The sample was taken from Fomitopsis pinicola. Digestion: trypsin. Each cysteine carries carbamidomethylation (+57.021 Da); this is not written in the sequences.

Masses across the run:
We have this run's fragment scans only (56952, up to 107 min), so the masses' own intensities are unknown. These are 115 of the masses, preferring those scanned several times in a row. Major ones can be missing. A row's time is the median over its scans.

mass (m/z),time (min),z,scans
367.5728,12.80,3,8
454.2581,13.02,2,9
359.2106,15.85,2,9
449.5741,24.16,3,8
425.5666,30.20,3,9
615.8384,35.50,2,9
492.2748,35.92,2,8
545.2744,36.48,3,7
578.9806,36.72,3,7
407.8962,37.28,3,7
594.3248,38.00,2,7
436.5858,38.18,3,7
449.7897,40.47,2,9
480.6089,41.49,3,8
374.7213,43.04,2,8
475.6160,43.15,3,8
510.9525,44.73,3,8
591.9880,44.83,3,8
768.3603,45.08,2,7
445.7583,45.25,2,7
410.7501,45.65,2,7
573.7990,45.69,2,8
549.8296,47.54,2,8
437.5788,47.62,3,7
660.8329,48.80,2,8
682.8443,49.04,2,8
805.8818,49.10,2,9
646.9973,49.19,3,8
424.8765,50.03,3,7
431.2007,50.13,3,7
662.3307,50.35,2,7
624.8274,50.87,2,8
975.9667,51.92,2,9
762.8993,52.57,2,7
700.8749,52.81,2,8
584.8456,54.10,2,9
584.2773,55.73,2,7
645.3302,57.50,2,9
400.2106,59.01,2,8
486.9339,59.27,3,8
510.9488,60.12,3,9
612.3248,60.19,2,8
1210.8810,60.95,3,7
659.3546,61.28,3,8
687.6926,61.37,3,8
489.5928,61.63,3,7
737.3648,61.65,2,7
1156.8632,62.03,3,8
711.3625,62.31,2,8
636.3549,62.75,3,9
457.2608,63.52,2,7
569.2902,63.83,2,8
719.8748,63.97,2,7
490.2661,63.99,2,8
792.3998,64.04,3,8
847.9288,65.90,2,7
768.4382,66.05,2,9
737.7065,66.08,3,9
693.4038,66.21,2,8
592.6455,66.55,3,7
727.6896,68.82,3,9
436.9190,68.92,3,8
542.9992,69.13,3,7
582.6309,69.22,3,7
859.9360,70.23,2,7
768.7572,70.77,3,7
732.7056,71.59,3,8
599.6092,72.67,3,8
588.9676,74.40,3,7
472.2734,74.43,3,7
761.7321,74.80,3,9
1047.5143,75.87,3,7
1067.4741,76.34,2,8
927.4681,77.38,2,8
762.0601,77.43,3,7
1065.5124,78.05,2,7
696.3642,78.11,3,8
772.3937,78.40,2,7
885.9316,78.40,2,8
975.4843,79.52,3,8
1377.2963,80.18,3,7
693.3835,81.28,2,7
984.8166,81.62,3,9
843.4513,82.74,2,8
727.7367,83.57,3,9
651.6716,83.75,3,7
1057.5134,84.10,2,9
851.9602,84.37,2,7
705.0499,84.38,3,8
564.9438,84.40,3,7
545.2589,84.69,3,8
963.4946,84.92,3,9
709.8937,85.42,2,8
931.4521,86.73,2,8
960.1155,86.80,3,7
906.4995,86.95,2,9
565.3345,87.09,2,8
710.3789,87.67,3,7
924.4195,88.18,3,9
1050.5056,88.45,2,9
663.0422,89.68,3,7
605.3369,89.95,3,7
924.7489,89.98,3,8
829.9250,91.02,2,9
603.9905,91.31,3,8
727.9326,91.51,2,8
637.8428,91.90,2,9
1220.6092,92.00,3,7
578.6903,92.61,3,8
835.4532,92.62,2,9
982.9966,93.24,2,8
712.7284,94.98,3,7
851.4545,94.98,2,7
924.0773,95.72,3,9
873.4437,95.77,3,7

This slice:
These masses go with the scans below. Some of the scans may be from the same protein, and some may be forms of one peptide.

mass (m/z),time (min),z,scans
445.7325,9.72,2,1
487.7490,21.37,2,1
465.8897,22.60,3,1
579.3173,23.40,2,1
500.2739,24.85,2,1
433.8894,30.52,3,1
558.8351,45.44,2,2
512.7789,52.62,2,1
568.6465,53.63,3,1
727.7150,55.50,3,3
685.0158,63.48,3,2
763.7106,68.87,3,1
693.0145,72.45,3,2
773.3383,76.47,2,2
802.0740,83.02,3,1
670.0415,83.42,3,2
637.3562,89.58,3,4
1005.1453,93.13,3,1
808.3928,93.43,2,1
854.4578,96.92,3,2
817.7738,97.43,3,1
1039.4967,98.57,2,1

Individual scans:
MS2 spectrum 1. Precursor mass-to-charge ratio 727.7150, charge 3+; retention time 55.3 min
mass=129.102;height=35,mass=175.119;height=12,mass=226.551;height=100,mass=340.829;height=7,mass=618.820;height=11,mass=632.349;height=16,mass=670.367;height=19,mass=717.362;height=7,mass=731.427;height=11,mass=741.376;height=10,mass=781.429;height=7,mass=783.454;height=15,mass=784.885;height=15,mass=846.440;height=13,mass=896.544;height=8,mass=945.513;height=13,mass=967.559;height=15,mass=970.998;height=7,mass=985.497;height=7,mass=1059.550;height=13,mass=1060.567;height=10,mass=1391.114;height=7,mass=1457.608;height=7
First choice: KLEELSPSTHNVDVPNVFR 0.90
Protein: Eukaryotic translation initiation factor 5A (FOMPIDRAFT_1051070, S8FKJ4, Fomitopsis schrenkii)
Fragment assignments: 175.12 (y1); 632.35 (y5); 731.43 (y6); 846.44 (y7); 945.51 (y8); 1059.55 (y9); 741.38 (y13++); 784.89 (y14++); 618.82 (b11++); 717.36 (b13-NH3++)

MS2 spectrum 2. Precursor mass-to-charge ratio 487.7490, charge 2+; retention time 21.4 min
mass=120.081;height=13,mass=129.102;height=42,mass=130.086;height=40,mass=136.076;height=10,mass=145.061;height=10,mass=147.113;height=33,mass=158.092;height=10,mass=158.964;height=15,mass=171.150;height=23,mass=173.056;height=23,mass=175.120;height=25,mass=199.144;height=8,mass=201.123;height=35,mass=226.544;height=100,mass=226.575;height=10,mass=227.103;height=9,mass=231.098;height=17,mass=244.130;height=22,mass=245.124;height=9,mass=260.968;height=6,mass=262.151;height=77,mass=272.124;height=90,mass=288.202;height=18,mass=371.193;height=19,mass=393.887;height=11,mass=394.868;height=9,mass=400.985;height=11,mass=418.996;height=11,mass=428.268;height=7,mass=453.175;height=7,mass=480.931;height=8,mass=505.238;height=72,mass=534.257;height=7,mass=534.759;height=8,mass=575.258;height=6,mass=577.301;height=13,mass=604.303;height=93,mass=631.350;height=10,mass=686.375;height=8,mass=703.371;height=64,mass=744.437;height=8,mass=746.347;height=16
First choice: DGVVVGADSR 0.99
Protein: Proteasome subunit beta (FOMPIDRAFT_1022687, S8EE17, Fomitopsis schrenkii)
Fragment assignments: 175.12 (y1); 262.15 (y2); 505.24 (y5); 604.30 (y6); 703.37 (y7); 173.06 (b2); 272.12 (b3); 371.19 (b4); 158.09 (y1-NH3); 245.12 (y2-NH3); 145.06 (a2); 244.13 (a3); 171.15 (int. VV-CO); 199.14 (int. VV)

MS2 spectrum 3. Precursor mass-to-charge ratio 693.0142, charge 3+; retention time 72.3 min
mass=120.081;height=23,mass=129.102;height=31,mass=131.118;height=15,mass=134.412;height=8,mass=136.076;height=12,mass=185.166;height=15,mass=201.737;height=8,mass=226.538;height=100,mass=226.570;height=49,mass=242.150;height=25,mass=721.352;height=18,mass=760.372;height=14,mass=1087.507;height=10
First choice: IQAFETFLDKYPEYQGK 0.60
Protein: Uncharacterized protein (FOMPIDRAFT_141689, S8FA39, Fomitopsis schrenkii), if the peptide is right
Fragment assignments: 721.35 (y6); 242.15 (b2); 129.10 (y1-H2O); 120.08 (immonium F); 136.08 (immonium Y)

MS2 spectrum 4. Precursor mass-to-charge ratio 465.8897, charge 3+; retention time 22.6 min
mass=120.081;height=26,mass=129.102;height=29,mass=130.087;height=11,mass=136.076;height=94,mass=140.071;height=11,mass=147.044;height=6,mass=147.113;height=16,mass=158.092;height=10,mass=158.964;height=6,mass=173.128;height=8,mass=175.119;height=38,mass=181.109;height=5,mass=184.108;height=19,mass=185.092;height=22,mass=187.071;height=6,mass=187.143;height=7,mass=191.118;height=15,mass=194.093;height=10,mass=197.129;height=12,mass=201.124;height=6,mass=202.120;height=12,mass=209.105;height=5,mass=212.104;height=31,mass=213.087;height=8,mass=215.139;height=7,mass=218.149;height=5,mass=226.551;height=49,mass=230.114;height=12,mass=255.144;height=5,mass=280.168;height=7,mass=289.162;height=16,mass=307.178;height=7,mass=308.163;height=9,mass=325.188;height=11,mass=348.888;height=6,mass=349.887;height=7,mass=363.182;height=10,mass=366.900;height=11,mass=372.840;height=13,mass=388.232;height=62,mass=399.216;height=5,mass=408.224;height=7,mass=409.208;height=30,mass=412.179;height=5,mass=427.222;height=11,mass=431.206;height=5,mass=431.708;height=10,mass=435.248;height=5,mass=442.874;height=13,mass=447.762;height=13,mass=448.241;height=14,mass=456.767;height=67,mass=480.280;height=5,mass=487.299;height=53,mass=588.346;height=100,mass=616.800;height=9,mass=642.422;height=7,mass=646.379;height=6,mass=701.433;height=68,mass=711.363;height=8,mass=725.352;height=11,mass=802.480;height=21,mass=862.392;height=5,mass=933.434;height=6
First choice: YGEIAHADYSAAK 0.99
Protein: NAD-binding protein (FOMPIDRAFT_76267, S8FCE7, Fomitopsis schrenkii)
Fragment assignments: 147.11 (y1); 218.15 (y2); 725.35 (y7); 363.18 (y7++); 862.39 (y8); 431.71 (y8++); 933.43 (y9); 616.80 (y12++); 129.10 (y1-H2O); 130.09 (y1-NH3); 201.12 (y2-NH3); 136.08 (immonium Y)
Probably co-isolated: QTLTVVNR, charge 2, m/z 465.77; its peaks: 175.12 (y1); 230.11 (b2); 289.16 (y2); 388.23 (y3); 487.30 (y4); 588.35 (y5); 701.43 (y6); 802.48 (y7)

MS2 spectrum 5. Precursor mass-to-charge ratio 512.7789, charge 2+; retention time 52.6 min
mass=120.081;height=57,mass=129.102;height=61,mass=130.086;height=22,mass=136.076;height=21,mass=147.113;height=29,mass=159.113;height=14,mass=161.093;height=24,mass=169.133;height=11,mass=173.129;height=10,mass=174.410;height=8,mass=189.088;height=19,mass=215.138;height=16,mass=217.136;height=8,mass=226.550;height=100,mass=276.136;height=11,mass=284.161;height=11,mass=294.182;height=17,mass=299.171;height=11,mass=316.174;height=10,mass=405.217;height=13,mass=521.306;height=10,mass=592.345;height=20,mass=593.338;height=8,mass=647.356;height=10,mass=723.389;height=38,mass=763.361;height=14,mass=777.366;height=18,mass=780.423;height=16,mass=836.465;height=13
First choice: TSIMAVQFK 0.99
Protein: Proteasome subunit beta (FOMPIDRAFT_1022687, S8EE17, Fomitopsis schrenkii)
Fragment assignments: 147.11 (y1); 294.18 (y2); 521.31 (y4); 592.35 (y5); 723.39 (y6); 836.47 (y7); 189.09 (b2); 129.10 (y1-H2O); 130.09 (y1-NH3); 405.22 (y3-NH3); 284.16 (b3-H2O); 161.09 (a2); 276.14 (int. QF); 299.17 (int. AVQ); 120.08 (immonium F)

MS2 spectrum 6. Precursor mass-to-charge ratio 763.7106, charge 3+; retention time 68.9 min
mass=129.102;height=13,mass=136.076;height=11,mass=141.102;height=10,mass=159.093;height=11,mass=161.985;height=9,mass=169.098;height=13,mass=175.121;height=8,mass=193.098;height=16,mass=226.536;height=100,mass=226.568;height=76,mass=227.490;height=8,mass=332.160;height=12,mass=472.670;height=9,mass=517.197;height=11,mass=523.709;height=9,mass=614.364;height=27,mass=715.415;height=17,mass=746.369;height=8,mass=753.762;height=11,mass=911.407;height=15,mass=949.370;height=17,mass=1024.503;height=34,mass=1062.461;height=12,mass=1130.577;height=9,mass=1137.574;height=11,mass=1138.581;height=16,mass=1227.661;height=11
First choice: HQEEYFDIPTSNLTPTQIR 0.90
Protein: Thioredoxin-like fold domain-containing protein (FOMPIDRAFT_1037320, S8E0R1, Fomitopsis schrenkii)
Fragment assignments: 175.12 (y1); 614.36 (y5); 715.42 (y6); 1227.66 (y11); 949.37 (b7); 1062.46 (b8); 136.08 (immonium Y)

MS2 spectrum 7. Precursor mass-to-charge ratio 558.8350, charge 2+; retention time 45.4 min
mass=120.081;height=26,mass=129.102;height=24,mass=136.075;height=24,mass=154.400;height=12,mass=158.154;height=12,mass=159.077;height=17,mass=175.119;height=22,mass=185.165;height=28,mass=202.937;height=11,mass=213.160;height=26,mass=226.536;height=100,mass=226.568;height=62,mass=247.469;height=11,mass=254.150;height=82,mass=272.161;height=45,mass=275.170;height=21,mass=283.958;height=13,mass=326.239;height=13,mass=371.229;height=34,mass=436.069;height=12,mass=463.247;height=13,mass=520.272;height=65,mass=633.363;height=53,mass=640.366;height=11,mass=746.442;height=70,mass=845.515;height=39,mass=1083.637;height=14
First choice: ASIVIIGSTAGK 0.99
Protein: NAD-binding protein (FOMPIDRAFT_76267, S8FCE7, Fomitopsis schrenkii)
Fragment assignments: 275.17 (y3); 463.25 (y5); 520.27 (y6); 633.36 (y7); 746.44 (y8); 845.52 (y9); 159.08 (b2); 272.16 (b3); 371.23 (b4); 129.10 (y1-H2O); 254.15 (b3-H2O); 185.17 (int. IV-CO); 213.16 (int. IV)

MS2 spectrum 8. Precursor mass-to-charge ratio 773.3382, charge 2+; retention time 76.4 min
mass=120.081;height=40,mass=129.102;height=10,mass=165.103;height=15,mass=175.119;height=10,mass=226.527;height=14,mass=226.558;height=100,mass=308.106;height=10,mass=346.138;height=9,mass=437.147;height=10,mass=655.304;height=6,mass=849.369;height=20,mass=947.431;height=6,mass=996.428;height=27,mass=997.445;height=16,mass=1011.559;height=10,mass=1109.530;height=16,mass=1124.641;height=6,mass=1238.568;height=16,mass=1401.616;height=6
First choice: FCELFTEEEWR 0.99
Protein: Phosphoglycerate mutase-like protein (FOMPIDRAFT_1046469, S8G0X2, Fomitopsis schrenkii)
Fragment assignments: 175.12 (y1); 849.37 (y6); 996.43 (y7); 1109.53 (y8); 1238.57 (y9); 308.11 (b2); 437.15 (b3); 120.08 (immonium F)

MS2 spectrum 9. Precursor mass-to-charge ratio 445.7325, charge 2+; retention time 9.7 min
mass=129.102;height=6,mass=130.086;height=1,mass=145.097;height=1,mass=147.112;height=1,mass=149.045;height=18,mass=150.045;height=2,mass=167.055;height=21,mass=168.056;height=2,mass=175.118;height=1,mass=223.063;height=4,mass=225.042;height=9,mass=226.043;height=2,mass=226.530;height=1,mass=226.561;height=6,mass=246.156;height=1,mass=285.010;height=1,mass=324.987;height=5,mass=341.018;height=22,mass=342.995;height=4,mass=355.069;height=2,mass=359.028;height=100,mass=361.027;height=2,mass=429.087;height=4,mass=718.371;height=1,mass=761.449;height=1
First choice: ATDAQKEK 0.90
Protein: NAD-binding protein (FOMPIDRAFT_76267, S8FCE7, Fomitopsis schrenkii)
Fragment assignments: 147.11 (y1); 718.37 (y6); 129.10 (y1-H2O); 130.09 (y1-NH3); 145.10 (a2)

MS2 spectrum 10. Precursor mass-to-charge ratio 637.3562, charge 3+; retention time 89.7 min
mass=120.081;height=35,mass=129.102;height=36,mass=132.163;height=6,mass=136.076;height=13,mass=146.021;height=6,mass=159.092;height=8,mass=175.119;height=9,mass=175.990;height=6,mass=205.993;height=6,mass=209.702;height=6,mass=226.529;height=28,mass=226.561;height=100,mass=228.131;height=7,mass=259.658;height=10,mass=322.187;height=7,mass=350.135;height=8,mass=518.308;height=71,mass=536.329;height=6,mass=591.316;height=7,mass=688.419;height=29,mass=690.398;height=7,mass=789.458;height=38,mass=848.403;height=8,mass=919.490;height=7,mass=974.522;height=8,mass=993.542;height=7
First choice: VKYGELLNGFTGLPVFR 0.90
Protein: Phosphoglycerate mutase-like protein (FOMPIDRAFT_1046469, S8G0X2, Fomitopsis schrenkii)
Fragment assignments: 175.12 (y1); 322.19 (y2); 518.31 (y4); 259.66 (y4++); 688.42 (y6); 789.46 (y7); 993.54 (y9); 974.52 (b9); 919.49 (y8-NH3); 350.14 (int. YGE); 120.08 (immonium F); 136.08 (immonium Y)

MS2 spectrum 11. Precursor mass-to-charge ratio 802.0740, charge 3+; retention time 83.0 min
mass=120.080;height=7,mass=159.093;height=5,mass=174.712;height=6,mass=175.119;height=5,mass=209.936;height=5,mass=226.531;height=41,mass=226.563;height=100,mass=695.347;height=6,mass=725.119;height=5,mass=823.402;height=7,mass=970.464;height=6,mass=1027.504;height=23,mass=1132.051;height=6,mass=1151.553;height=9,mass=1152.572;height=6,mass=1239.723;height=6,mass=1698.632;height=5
First choice: EQMLHGVLGADLIGFQTANYAR 0.90
Protein: Uncharacterized protein (FOMPIDRAFT_141689, S8FA39, Fomitopsis schrenkii)
Fragment assignments: 175.12 (y1); 695.35 (y6); 823.40 (y7); 970.46 (y8); 1027.50 (y9); 1151.55 (b11); 120.08 (immonium F)

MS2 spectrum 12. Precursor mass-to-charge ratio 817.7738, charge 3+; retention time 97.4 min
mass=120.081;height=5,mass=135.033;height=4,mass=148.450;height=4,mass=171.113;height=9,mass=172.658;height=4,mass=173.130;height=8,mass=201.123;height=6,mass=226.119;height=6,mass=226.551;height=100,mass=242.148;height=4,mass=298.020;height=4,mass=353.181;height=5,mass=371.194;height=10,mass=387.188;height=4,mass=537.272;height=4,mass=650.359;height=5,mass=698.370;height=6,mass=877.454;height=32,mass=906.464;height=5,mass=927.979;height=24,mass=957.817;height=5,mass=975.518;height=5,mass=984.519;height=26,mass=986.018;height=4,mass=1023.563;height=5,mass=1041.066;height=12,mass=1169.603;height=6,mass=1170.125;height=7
First choice: LGAELLTPFGREQLFELGTGFR 0.90
Protein: Phosphoglycerate mutase-like protein (FOMPIDRAFT_1046469, S8G0X2, Fomitopsis schrenkii)
Fragment assignments: 537.27 (y5); 650.36 (y6); 877.45 (y15++); 927.98 (y16++); 984.52 (y17++); 1041.07 (y18++); 1169.60 (y21++); 171.11 (b2); 242.15 (b3); 371.19 (b4); 975.52 (y17-H2O++); 353.18 (b4-H2O); 698.37 (b13-NH3++); 120.08 (immonium F)

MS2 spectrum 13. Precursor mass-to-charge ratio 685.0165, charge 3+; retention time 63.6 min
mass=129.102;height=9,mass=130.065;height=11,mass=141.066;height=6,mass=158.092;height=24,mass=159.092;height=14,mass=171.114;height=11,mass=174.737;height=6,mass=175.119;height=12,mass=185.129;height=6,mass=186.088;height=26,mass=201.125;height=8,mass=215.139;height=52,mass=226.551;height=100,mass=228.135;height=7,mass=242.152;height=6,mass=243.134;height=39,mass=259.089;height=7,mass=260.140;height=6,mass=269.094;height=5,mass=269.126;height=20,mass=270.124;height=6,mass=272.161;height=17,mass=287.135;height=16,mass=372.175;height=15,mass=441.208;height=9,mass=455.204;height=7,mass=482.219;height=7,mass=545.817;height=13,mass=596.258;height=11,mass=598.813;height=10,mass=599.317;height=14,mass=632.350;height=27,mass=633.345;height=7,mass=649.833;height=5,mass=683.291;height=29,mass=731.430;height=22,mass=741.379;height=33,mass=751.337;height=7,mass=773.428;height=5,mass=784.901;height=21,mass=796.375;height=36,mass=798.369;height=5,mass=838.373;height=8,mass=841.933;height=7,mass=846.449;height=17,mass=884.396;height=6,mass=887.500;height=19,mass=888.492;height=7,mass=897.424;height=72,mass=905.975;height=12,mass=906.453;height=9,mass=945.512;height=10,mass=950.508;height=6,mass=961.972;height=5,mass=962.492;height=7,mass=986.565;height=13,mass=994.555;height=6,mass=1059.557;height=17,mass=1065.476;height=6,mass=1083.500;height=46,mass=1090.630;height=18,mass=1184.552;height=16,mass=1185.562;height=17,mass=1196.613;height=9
Against scan 1, the neutral mass is about 128.10 Da lighter. The peaks in common include scan 1's y1, y5, y6, y7, y8, y9, y13++ and y14++.
First choice: LEELSPSTHNVDVPNVFR 0.99
Protein: Eukaryotic translation initiation factor 5A (FOMPIDRAFT_1051070, S8FKJ4, Fomitopsis schrenkii)
Fragment assignments: 175.12 (y1); 632.35 (y5); 731.43 (y6); 846.45 (y7); 945.51 (y8); 1059.56 (y9); 1196.61 (y10); 598.81 (y10++); 741.38 (y13++); 784.90 (y14++); 243.13 (b2); 372.18 (b3); 158.09 (y1-NH3); 961.97 (y17-NH3++); 215.14 (a2); 599.32 (y10++ 13C)
Probably co-isolated: NATWTLSNFCR, charge 2, m/z 685.32; its peaks: 186.09 (b2); 287.14 (b3); 482.22 (y3); 596.26 (y4); 683.29 (y5); 796.38 (y6); 897.42 (y7); 1083.50 (y8); 1184.55 (y9)

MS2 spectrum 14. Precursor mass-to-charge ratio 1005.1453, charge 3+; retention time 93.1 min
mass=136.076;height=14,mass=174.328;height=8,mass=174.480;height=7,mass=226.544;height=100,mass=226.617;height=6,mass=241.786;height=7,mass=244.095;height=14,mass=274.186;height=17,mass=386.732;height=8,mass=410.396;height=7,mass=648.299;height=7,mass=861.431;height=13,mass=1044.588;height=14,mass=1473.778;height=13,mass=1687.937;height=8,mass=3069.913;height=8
First choice: NEYQLVNVDDGFLNLMTADGTAKDDVR 0.60
Protein: Eukaryotic translation initiation factor 5A (FOMPIDRAFT_1051070, S8FKJ4, Fomitopsis schrenkii), if the peptide is right
Fragment assignments: 274.19 (y2); 861.43 (y8); 244.10 (b2); 648.30 (b5); 136.08 (immonium Y)

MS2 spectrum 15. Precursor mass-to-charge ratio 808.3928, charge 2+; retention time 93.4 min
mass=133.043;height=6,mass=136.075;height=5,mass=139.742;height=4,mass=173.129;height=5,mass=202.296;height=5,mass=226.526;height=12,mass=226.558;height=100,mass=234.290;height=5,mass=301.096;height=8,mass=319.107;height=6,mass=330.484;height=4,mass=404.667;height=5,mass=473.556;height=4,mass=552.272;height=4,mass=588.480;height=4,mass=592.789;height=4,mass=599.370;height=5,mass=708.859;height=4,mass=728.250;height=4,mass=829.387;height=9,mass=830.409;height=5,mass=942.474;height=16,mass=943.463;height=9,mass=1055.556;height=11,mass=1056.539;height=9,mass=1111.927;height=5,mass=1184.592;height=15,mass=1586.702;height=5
First choice: ASCLEILNYFTER 0.99
Protein: Uncharacterized protein (FOMPIDRAFT_141689, S8FA39, Fomitopsis schrenkii)
Fragment assignments: 552.27 (y4); 829.39 (y6); 942.47 (y7); 1055.56 (y8); 1184.59 (y9); 592.79 (y9++); 319.11 (b3); 301.10 (b3-H2O); 133.04 (immonium C(cam)); 136.08 (immonium Y)

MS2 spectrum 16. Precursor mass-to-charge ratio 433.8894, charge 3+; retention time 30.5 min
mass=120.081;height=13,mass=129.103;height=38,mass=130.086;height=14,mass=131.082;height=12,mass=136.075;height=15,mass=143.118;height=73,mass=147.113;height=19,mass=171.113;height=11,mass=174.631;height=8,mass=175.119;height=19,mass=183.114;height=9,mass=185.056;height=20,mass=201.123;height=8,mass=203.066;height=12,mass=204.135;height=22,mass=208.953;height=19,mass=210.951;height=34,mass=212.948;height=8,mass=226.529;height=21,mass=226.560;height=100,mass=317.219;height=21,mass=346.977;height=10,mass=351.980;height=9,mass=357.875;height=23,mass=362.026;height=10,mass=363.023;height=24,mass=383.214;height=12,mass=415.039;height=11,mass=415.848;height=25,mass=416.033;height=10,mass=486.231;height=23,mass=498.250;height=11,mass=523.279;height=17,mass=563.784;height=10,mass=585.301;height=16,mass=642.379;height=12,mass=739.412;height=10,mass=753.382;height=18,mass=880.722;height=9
First choice: DDVRVPEGDLGK 0.85
Protein: Eukaryotic translation initiation factor 5A (FOMPIDRAFT_1051070, S8FKJ4, Fomitopsis schrenkii)
Fragment assignments: 147.11 (y1); 204.14 (y2); 317.22 (y3); 486.23 (b4); 585.30 (b5); 129.10 (y1-H2O); 130.09 (y1-NH3); 203.07 (a2)

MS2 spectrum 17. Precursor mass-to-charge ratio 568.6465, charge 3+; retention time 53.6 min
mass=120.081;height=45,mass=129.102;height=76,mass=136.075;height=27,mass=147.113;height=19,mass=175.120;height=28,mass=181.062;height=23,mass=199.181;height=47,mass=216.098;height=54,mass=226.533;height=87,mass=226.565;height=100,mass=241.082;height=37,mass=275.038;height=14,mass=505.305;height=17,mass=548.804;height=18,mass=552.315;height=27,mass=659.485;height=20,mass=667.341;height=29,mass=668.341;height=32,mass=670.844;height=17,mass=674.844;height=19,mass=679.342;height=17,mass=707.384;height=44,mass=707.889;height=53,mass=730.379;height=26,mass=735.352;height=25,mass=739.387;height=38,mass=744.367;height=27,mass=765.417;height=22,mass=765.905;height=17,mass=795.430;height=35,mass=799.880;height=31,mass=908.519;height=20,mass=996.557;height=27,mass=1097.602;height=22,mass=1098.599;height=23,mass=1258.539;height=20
First choice: not identified

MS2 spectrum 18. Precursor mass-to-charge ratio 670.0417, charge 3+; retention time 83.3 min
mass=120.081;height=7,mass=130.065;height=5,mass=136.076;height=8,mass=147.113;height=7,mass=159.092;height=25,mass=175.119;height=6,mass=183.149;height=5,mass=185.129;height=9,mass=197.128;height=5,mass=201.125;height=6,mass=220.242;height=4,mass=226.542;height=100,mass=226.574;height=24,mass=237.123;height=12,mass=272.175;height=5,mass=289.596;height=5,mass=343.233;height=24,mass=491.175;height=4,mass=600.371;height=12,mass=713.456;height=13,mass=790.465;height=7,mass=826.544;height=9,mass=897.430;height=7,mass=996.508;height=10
First choice: LAEDPKNEVWLLSGLPVK 0.99
Protein: Uncharacterized protein (FOMPIDRAFT_141689, S8FA39, Fomitopsis schrenkii)
Fragment assignments: 147.11 (y1); 343.23 (y3); 600.37 (y6); 713.46 (y7); 826.54 (y8); 790.47 (y14++); 185.13 (b2); 897.43 (b8); 996.51 (b9); 159.09 (immonium W)

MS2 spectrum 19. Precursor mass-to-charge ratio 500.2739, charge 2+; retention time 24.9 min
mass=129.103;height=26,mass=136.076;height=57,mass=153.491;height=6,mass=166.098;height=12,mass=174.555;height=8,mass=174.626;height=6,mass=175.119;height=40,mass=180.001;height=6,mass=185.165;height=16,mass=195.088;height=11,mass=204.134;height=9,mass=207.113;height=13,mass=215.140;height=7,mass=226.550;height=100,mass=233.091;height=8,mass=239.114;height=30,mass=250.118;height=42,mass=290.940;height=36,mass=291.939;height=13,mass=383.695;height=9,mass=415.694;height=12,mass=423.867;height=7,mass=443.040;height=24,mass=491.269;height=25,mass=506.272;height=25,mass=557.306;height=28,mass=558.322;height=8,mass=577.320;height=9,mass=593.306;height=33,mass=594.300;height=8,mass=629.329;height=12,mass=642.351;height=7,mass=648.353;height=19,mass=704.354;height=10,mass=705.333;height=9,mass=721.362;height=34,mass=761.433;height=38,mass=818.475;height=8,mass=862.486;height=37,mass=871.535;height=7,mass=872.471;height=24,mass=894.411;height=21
First choice: HTLALAMSR 0.99
Protein: Proteasome subunit beta (FOMPIDRAFT_1022687, S8EE17, Fomitopsis schrenkii)
Fragment assignments: 175.12 (y1); 577.32 (y5); 648.35 (y6); 761.43 (y7); 862.49 (y8); 239.11 (b2); 491.27 (precursor-H2O++)

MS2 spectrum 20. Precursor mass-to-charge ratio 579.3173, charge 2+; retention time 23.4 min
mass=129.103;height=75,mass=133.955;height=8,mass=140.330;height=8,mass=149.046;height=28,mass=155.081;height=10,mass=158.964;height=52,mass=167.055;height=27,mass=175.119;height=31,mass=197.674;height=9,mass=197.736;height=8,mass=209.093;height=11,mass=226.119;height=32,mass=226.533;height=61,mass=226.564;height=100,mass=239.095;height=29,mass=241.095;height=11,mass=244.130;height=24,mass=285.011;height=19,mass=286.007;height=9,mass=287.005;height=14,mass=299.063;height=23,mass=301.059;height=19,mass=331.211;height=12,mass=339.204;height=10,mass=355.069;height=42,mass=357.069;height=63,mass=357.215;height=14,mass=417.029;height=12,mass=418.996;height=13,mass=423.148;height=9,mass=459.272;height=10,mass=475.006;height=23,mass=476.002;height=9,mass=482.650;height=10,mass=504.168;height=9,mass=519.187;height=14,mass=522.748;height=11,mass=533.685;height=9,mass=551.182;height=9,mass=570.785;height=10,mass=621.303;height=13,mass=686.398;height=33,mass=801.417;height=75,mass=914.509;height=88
First choice: DKLDNIQGVR 0.99
Protein: Uncharacterized protein (FOMPIDRAFT_141689, S8FA39, Fomitopsis schrenkii)
Fragment assignments: 175.12 (y1); 331.21 (y3); 459.27 (y4); 686.40 (y6); 914.51 (y8); 244.13 (b2); 357.22 (b3); 226.12 (b2-H2O); 339.20 (b3-H2O)

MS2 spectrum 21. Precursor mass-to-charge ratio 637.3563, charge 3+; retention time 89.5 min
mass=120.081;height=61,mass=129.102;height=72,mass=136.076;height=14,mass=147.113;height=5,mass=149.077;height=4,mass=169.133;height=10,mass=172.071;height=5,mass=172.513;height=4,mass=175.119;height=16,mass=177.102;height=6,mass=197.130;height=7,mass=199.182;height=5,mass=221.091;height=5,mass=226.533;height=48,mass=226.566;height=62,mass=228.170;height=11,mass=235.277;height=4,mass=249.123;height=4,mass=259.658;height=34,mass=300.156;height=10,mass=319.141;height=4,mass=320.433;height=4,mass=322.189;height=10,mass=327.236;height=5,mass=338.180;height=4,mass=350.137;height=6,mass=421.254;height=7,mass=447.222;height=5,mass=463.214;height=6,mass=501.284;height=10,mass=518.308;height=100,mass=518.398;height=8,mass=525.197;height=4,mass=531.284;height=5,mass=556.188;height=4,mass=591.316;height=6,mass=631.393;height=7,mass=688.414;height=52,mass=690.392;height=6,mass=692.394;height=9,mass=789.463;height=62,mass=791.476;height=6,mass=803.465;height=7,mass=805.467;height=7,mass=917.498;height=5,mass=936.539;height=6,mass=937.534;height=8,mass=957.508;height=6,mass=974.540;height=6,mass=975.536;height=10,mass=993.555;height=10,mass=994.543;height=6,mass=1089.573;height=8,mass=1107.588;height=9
Same precursor as scan 10 and at about the same time. Shared peaks include that scan's b9, y1, y2, y4, y4++, y6, y7 and y9.
First choice: VKYGELLNGFTGLPVFR 0.99
Protein: Phosphoglycerate mutase-like protein (FOMPIDRAFT_1046469, S8G0X2, Fomitopsis schrenkii)
Fragment assignments: 175.12 (y1); 322.19 (y2); 421.25 (y3); 518.31 (y4); 259.66 (y4++); 631.39 (y5); 688.41 (y6); 789.46 (y7); 936.54 (y8); 993.56 (y9); 1107.59 (y10); 228.17 (b2); 690.39 (b6); 803.47 (b7); 917.50 (b8); 974.54 (b9); 501.28 (y4-NH3); 975.54 (y9-H2O); 1089.57 (y10-H2O); 957.51 (b9-NH3); 169.13 (int. PV-CO); 172.07 (int. NG); 197.13 (int. PV); 221.09 (int. YG); 249.12 (int. FT); 300.16 (int. GEL); 319.14 (int. NGF); 350.14 (int. YGE); 120.08 (immonium F); 136.08 (immonium Y)

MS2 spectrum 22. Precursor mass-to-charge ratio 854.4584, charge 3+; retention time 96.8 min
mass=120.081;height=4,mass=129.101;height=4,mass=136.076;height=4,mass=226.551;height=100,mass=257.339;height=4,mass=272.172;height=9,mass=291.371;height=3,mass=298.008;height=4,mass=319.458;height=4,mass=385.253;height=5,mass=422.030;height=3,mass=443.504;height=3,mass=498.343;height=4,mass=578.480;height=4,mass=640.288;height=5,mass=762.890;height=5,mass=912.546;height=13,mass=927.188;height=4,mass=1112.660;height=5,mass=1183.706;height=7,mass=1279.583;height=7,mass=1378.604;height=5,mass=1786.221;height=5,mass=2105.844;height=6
First choice: ANIEHLQSDAAEVASLDVSLLLPR 0.90
Protein: Uncharacterized protein (FOMPIDRAFT_141689, S8FA39, Fomitopsis schrenkii)
Fragment assignments: 272.17 (y2); 385.25 (y3); 498.34 (y4); 912.55 (y8); 1112.66 (y10); 1183.71 (y11); 1279.58 (b12); 640.29 (b12++)

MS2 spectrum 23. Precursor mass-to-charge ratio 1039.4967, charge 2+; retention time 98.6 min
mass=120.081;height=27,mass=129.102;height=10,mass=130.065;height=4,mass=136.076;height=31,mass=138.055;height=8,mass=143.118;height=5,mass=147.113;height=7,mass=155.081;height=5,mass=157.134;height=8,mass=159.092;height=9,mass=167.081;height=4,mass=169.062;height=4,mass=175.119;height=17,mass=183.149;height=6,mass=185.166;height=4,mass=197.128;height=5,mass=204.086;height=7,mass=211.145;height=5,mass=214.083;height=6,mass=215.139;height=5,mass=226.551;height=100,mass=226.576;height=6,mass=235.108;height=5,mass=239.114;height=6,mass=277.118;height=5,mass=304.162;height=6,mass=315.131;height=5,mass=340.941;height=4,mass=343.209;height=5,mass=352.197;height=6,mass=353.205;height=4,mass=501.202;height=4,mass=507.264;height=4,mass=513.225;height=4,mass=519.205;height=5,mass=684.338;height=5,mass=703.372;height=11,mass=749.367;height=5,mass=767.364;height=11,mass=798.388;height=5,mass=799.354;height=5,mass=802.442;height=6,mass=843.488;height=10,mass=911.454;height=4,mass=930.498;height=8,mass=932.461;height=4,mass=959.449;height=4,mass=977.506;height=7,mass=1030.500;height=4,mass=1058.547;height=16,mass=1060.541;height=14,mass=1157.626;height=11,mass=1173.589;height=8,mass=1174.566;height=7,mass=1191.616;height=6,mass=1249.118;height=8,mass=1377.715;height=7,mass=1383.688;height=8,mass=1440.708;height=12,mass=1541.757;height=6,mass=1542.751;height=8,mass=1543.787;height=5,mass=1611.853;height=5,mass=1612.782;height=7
First choice: SSGFSATGPLDFLNSWTYK 0.99
Protein: Phosphoglycerate mutase-like protein (FOMPIDRAFT_1046469, S8G0X2, Fomitopsis schrenkii)
Fragment assignments: 147.11 (y1); 684.34 (y5); 798.39 (y6); 911.45 (y7); 1058.55 (y8); 1383.69 (y11); 1440.71 (y12); 1541.76 (y13); 1612.78 (y14); 129.10 (y1-H2O); 214.08 (b3-H2O); 1030.50 (precursor-H2O++); 120.08 (immonium F); 136.08 (immonium Y); 159.09 (immonium W); 1542.75 (y13 13C)

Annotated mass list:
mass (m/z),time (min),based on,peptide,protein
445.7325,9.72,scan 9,ATDAQKEK,NAD-binding protein (S8FCE7)
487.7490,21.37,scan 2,DGVVVGADSR,Proteasome subunit beta (S8EE17)
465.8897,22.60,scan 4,YGEIAHADYSAAK,NAD-binding protein (S8FCE7)
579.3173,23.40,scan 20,DKLDNIQGVR,Uncharacterized protein (S8FA39)
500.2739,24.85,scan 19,HTLALAMSR,Proteasome subunit beta (S8EE17)
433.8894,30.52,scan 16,DDVRVPEGDLGK,Eukaryotic translation initiation factor 5A (S8FKJ4)
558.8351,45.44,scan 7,ASIVIIGSTAGK,NAD-binding protein (S8FCE7)
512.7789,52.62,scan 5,TSIMAVQFK,Proteasome subunit beta (S8EE17)
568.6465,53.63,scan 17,unlabelled,-
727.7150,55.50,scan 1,KLEELSPSTHNVDVPNVFR,Eukaryotic translation initiation factor 5A (S8FKJ4)
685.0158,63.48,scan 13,LEELSPSTHNVDVPNVFR,Eukaryotic translation initiation factor 5A (S8FKJ4)
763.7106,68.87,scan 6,HQEEYFDIPTSNLTPTQIR,Thioredoxin-like fold domain-containing protein (S8E0R1)
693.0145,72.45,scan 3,IQAFETFLDKYPEYQGK (uncertain),"Uncharacterized protein (S8FA39), if the peptide is right"
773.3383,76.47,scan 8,FCELFTEEEWR,Phosphoglycerate mutase-like protein (S8G0X2)
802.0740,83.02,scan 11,EQMLHGVLGADLIGFQTANYAR,Uncharacterized protein (S8FA39)
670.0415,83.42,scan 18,LAEDPKNEVWLLSGLPVK,Uncharacterized protein (S8FA39)
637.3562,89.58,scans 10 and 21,VKYGELLNGFTGLPVFR,Phosphoglycerate mutase-like protein (S8G0X2)
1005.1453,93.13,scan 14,NEYQLVNVDDGFLNLMTADGTAKDDVR (uncertain),"Eukaryotic translation initiation factor 5A (S8FKJ4), if the peptide is right"
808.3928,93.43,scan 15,ASCLEILNYFTER,Uncharacterized protein (S8FA39)
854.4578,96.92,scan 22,ANIEHLQSDAAEVASLDVSLLLPR,Uncharacterized protein (S8FA39)
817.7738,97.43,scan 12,LGAELLTPFGREQLFELGTGFR,Phosphoglycerate mutase-like protein (S8G0X2)
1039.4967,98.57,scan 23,SSGFSATGPLDFLNSWTYK,Phosphoglycerate mutase-like protein (S8G0X2)

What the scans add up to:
- Scans 1, 13 and 16: 3 peptides of Eukaryotic translation initiation factor 5A (FOMPIDRAFT_1051070, S8FKJ4, Fomitopsis schrenkii). These scans cover residues 72-90 and 114-125 of its 160 residues. Scan 14 may belong here too.
- Scans 2, 5 and 19: 3 peptides of Proteasome subunit beta (FOMPIDRAFT_1022687, S8EE17, Fomitopsis schrenkii). These scans cover residues 18-36 and 175-183 of its 241 residues.
- Scans 4, 7 and 9: 3 peptides of NAD-binding protein (FOMPIDRAFT_76267, S8FCE7, Fomitopsis schrenkii). These scans cover residues 135-167 of its 272 residues.
- Scans 8, 10, 12, 21 and 23: 4 peptides of Phosphoglycerate mutase-like protein (FOMPIDRAFT_1046469, S8G0X2, Fomitopsis schrenkii). These scans cover residues 163-220 and 333-343 of its 550 residues.
- Scans 11, 15, 18, 20 and 22: 5 peptides of Uncharacterized protein (FOMPIDRAFT_141689, S8FA39, Fomitopsis schrenkii). These scans cover residues 326-347, 417-426, 607-630, 673-690 and 738-750 of its 912 residues. Scan 3 may belong here too.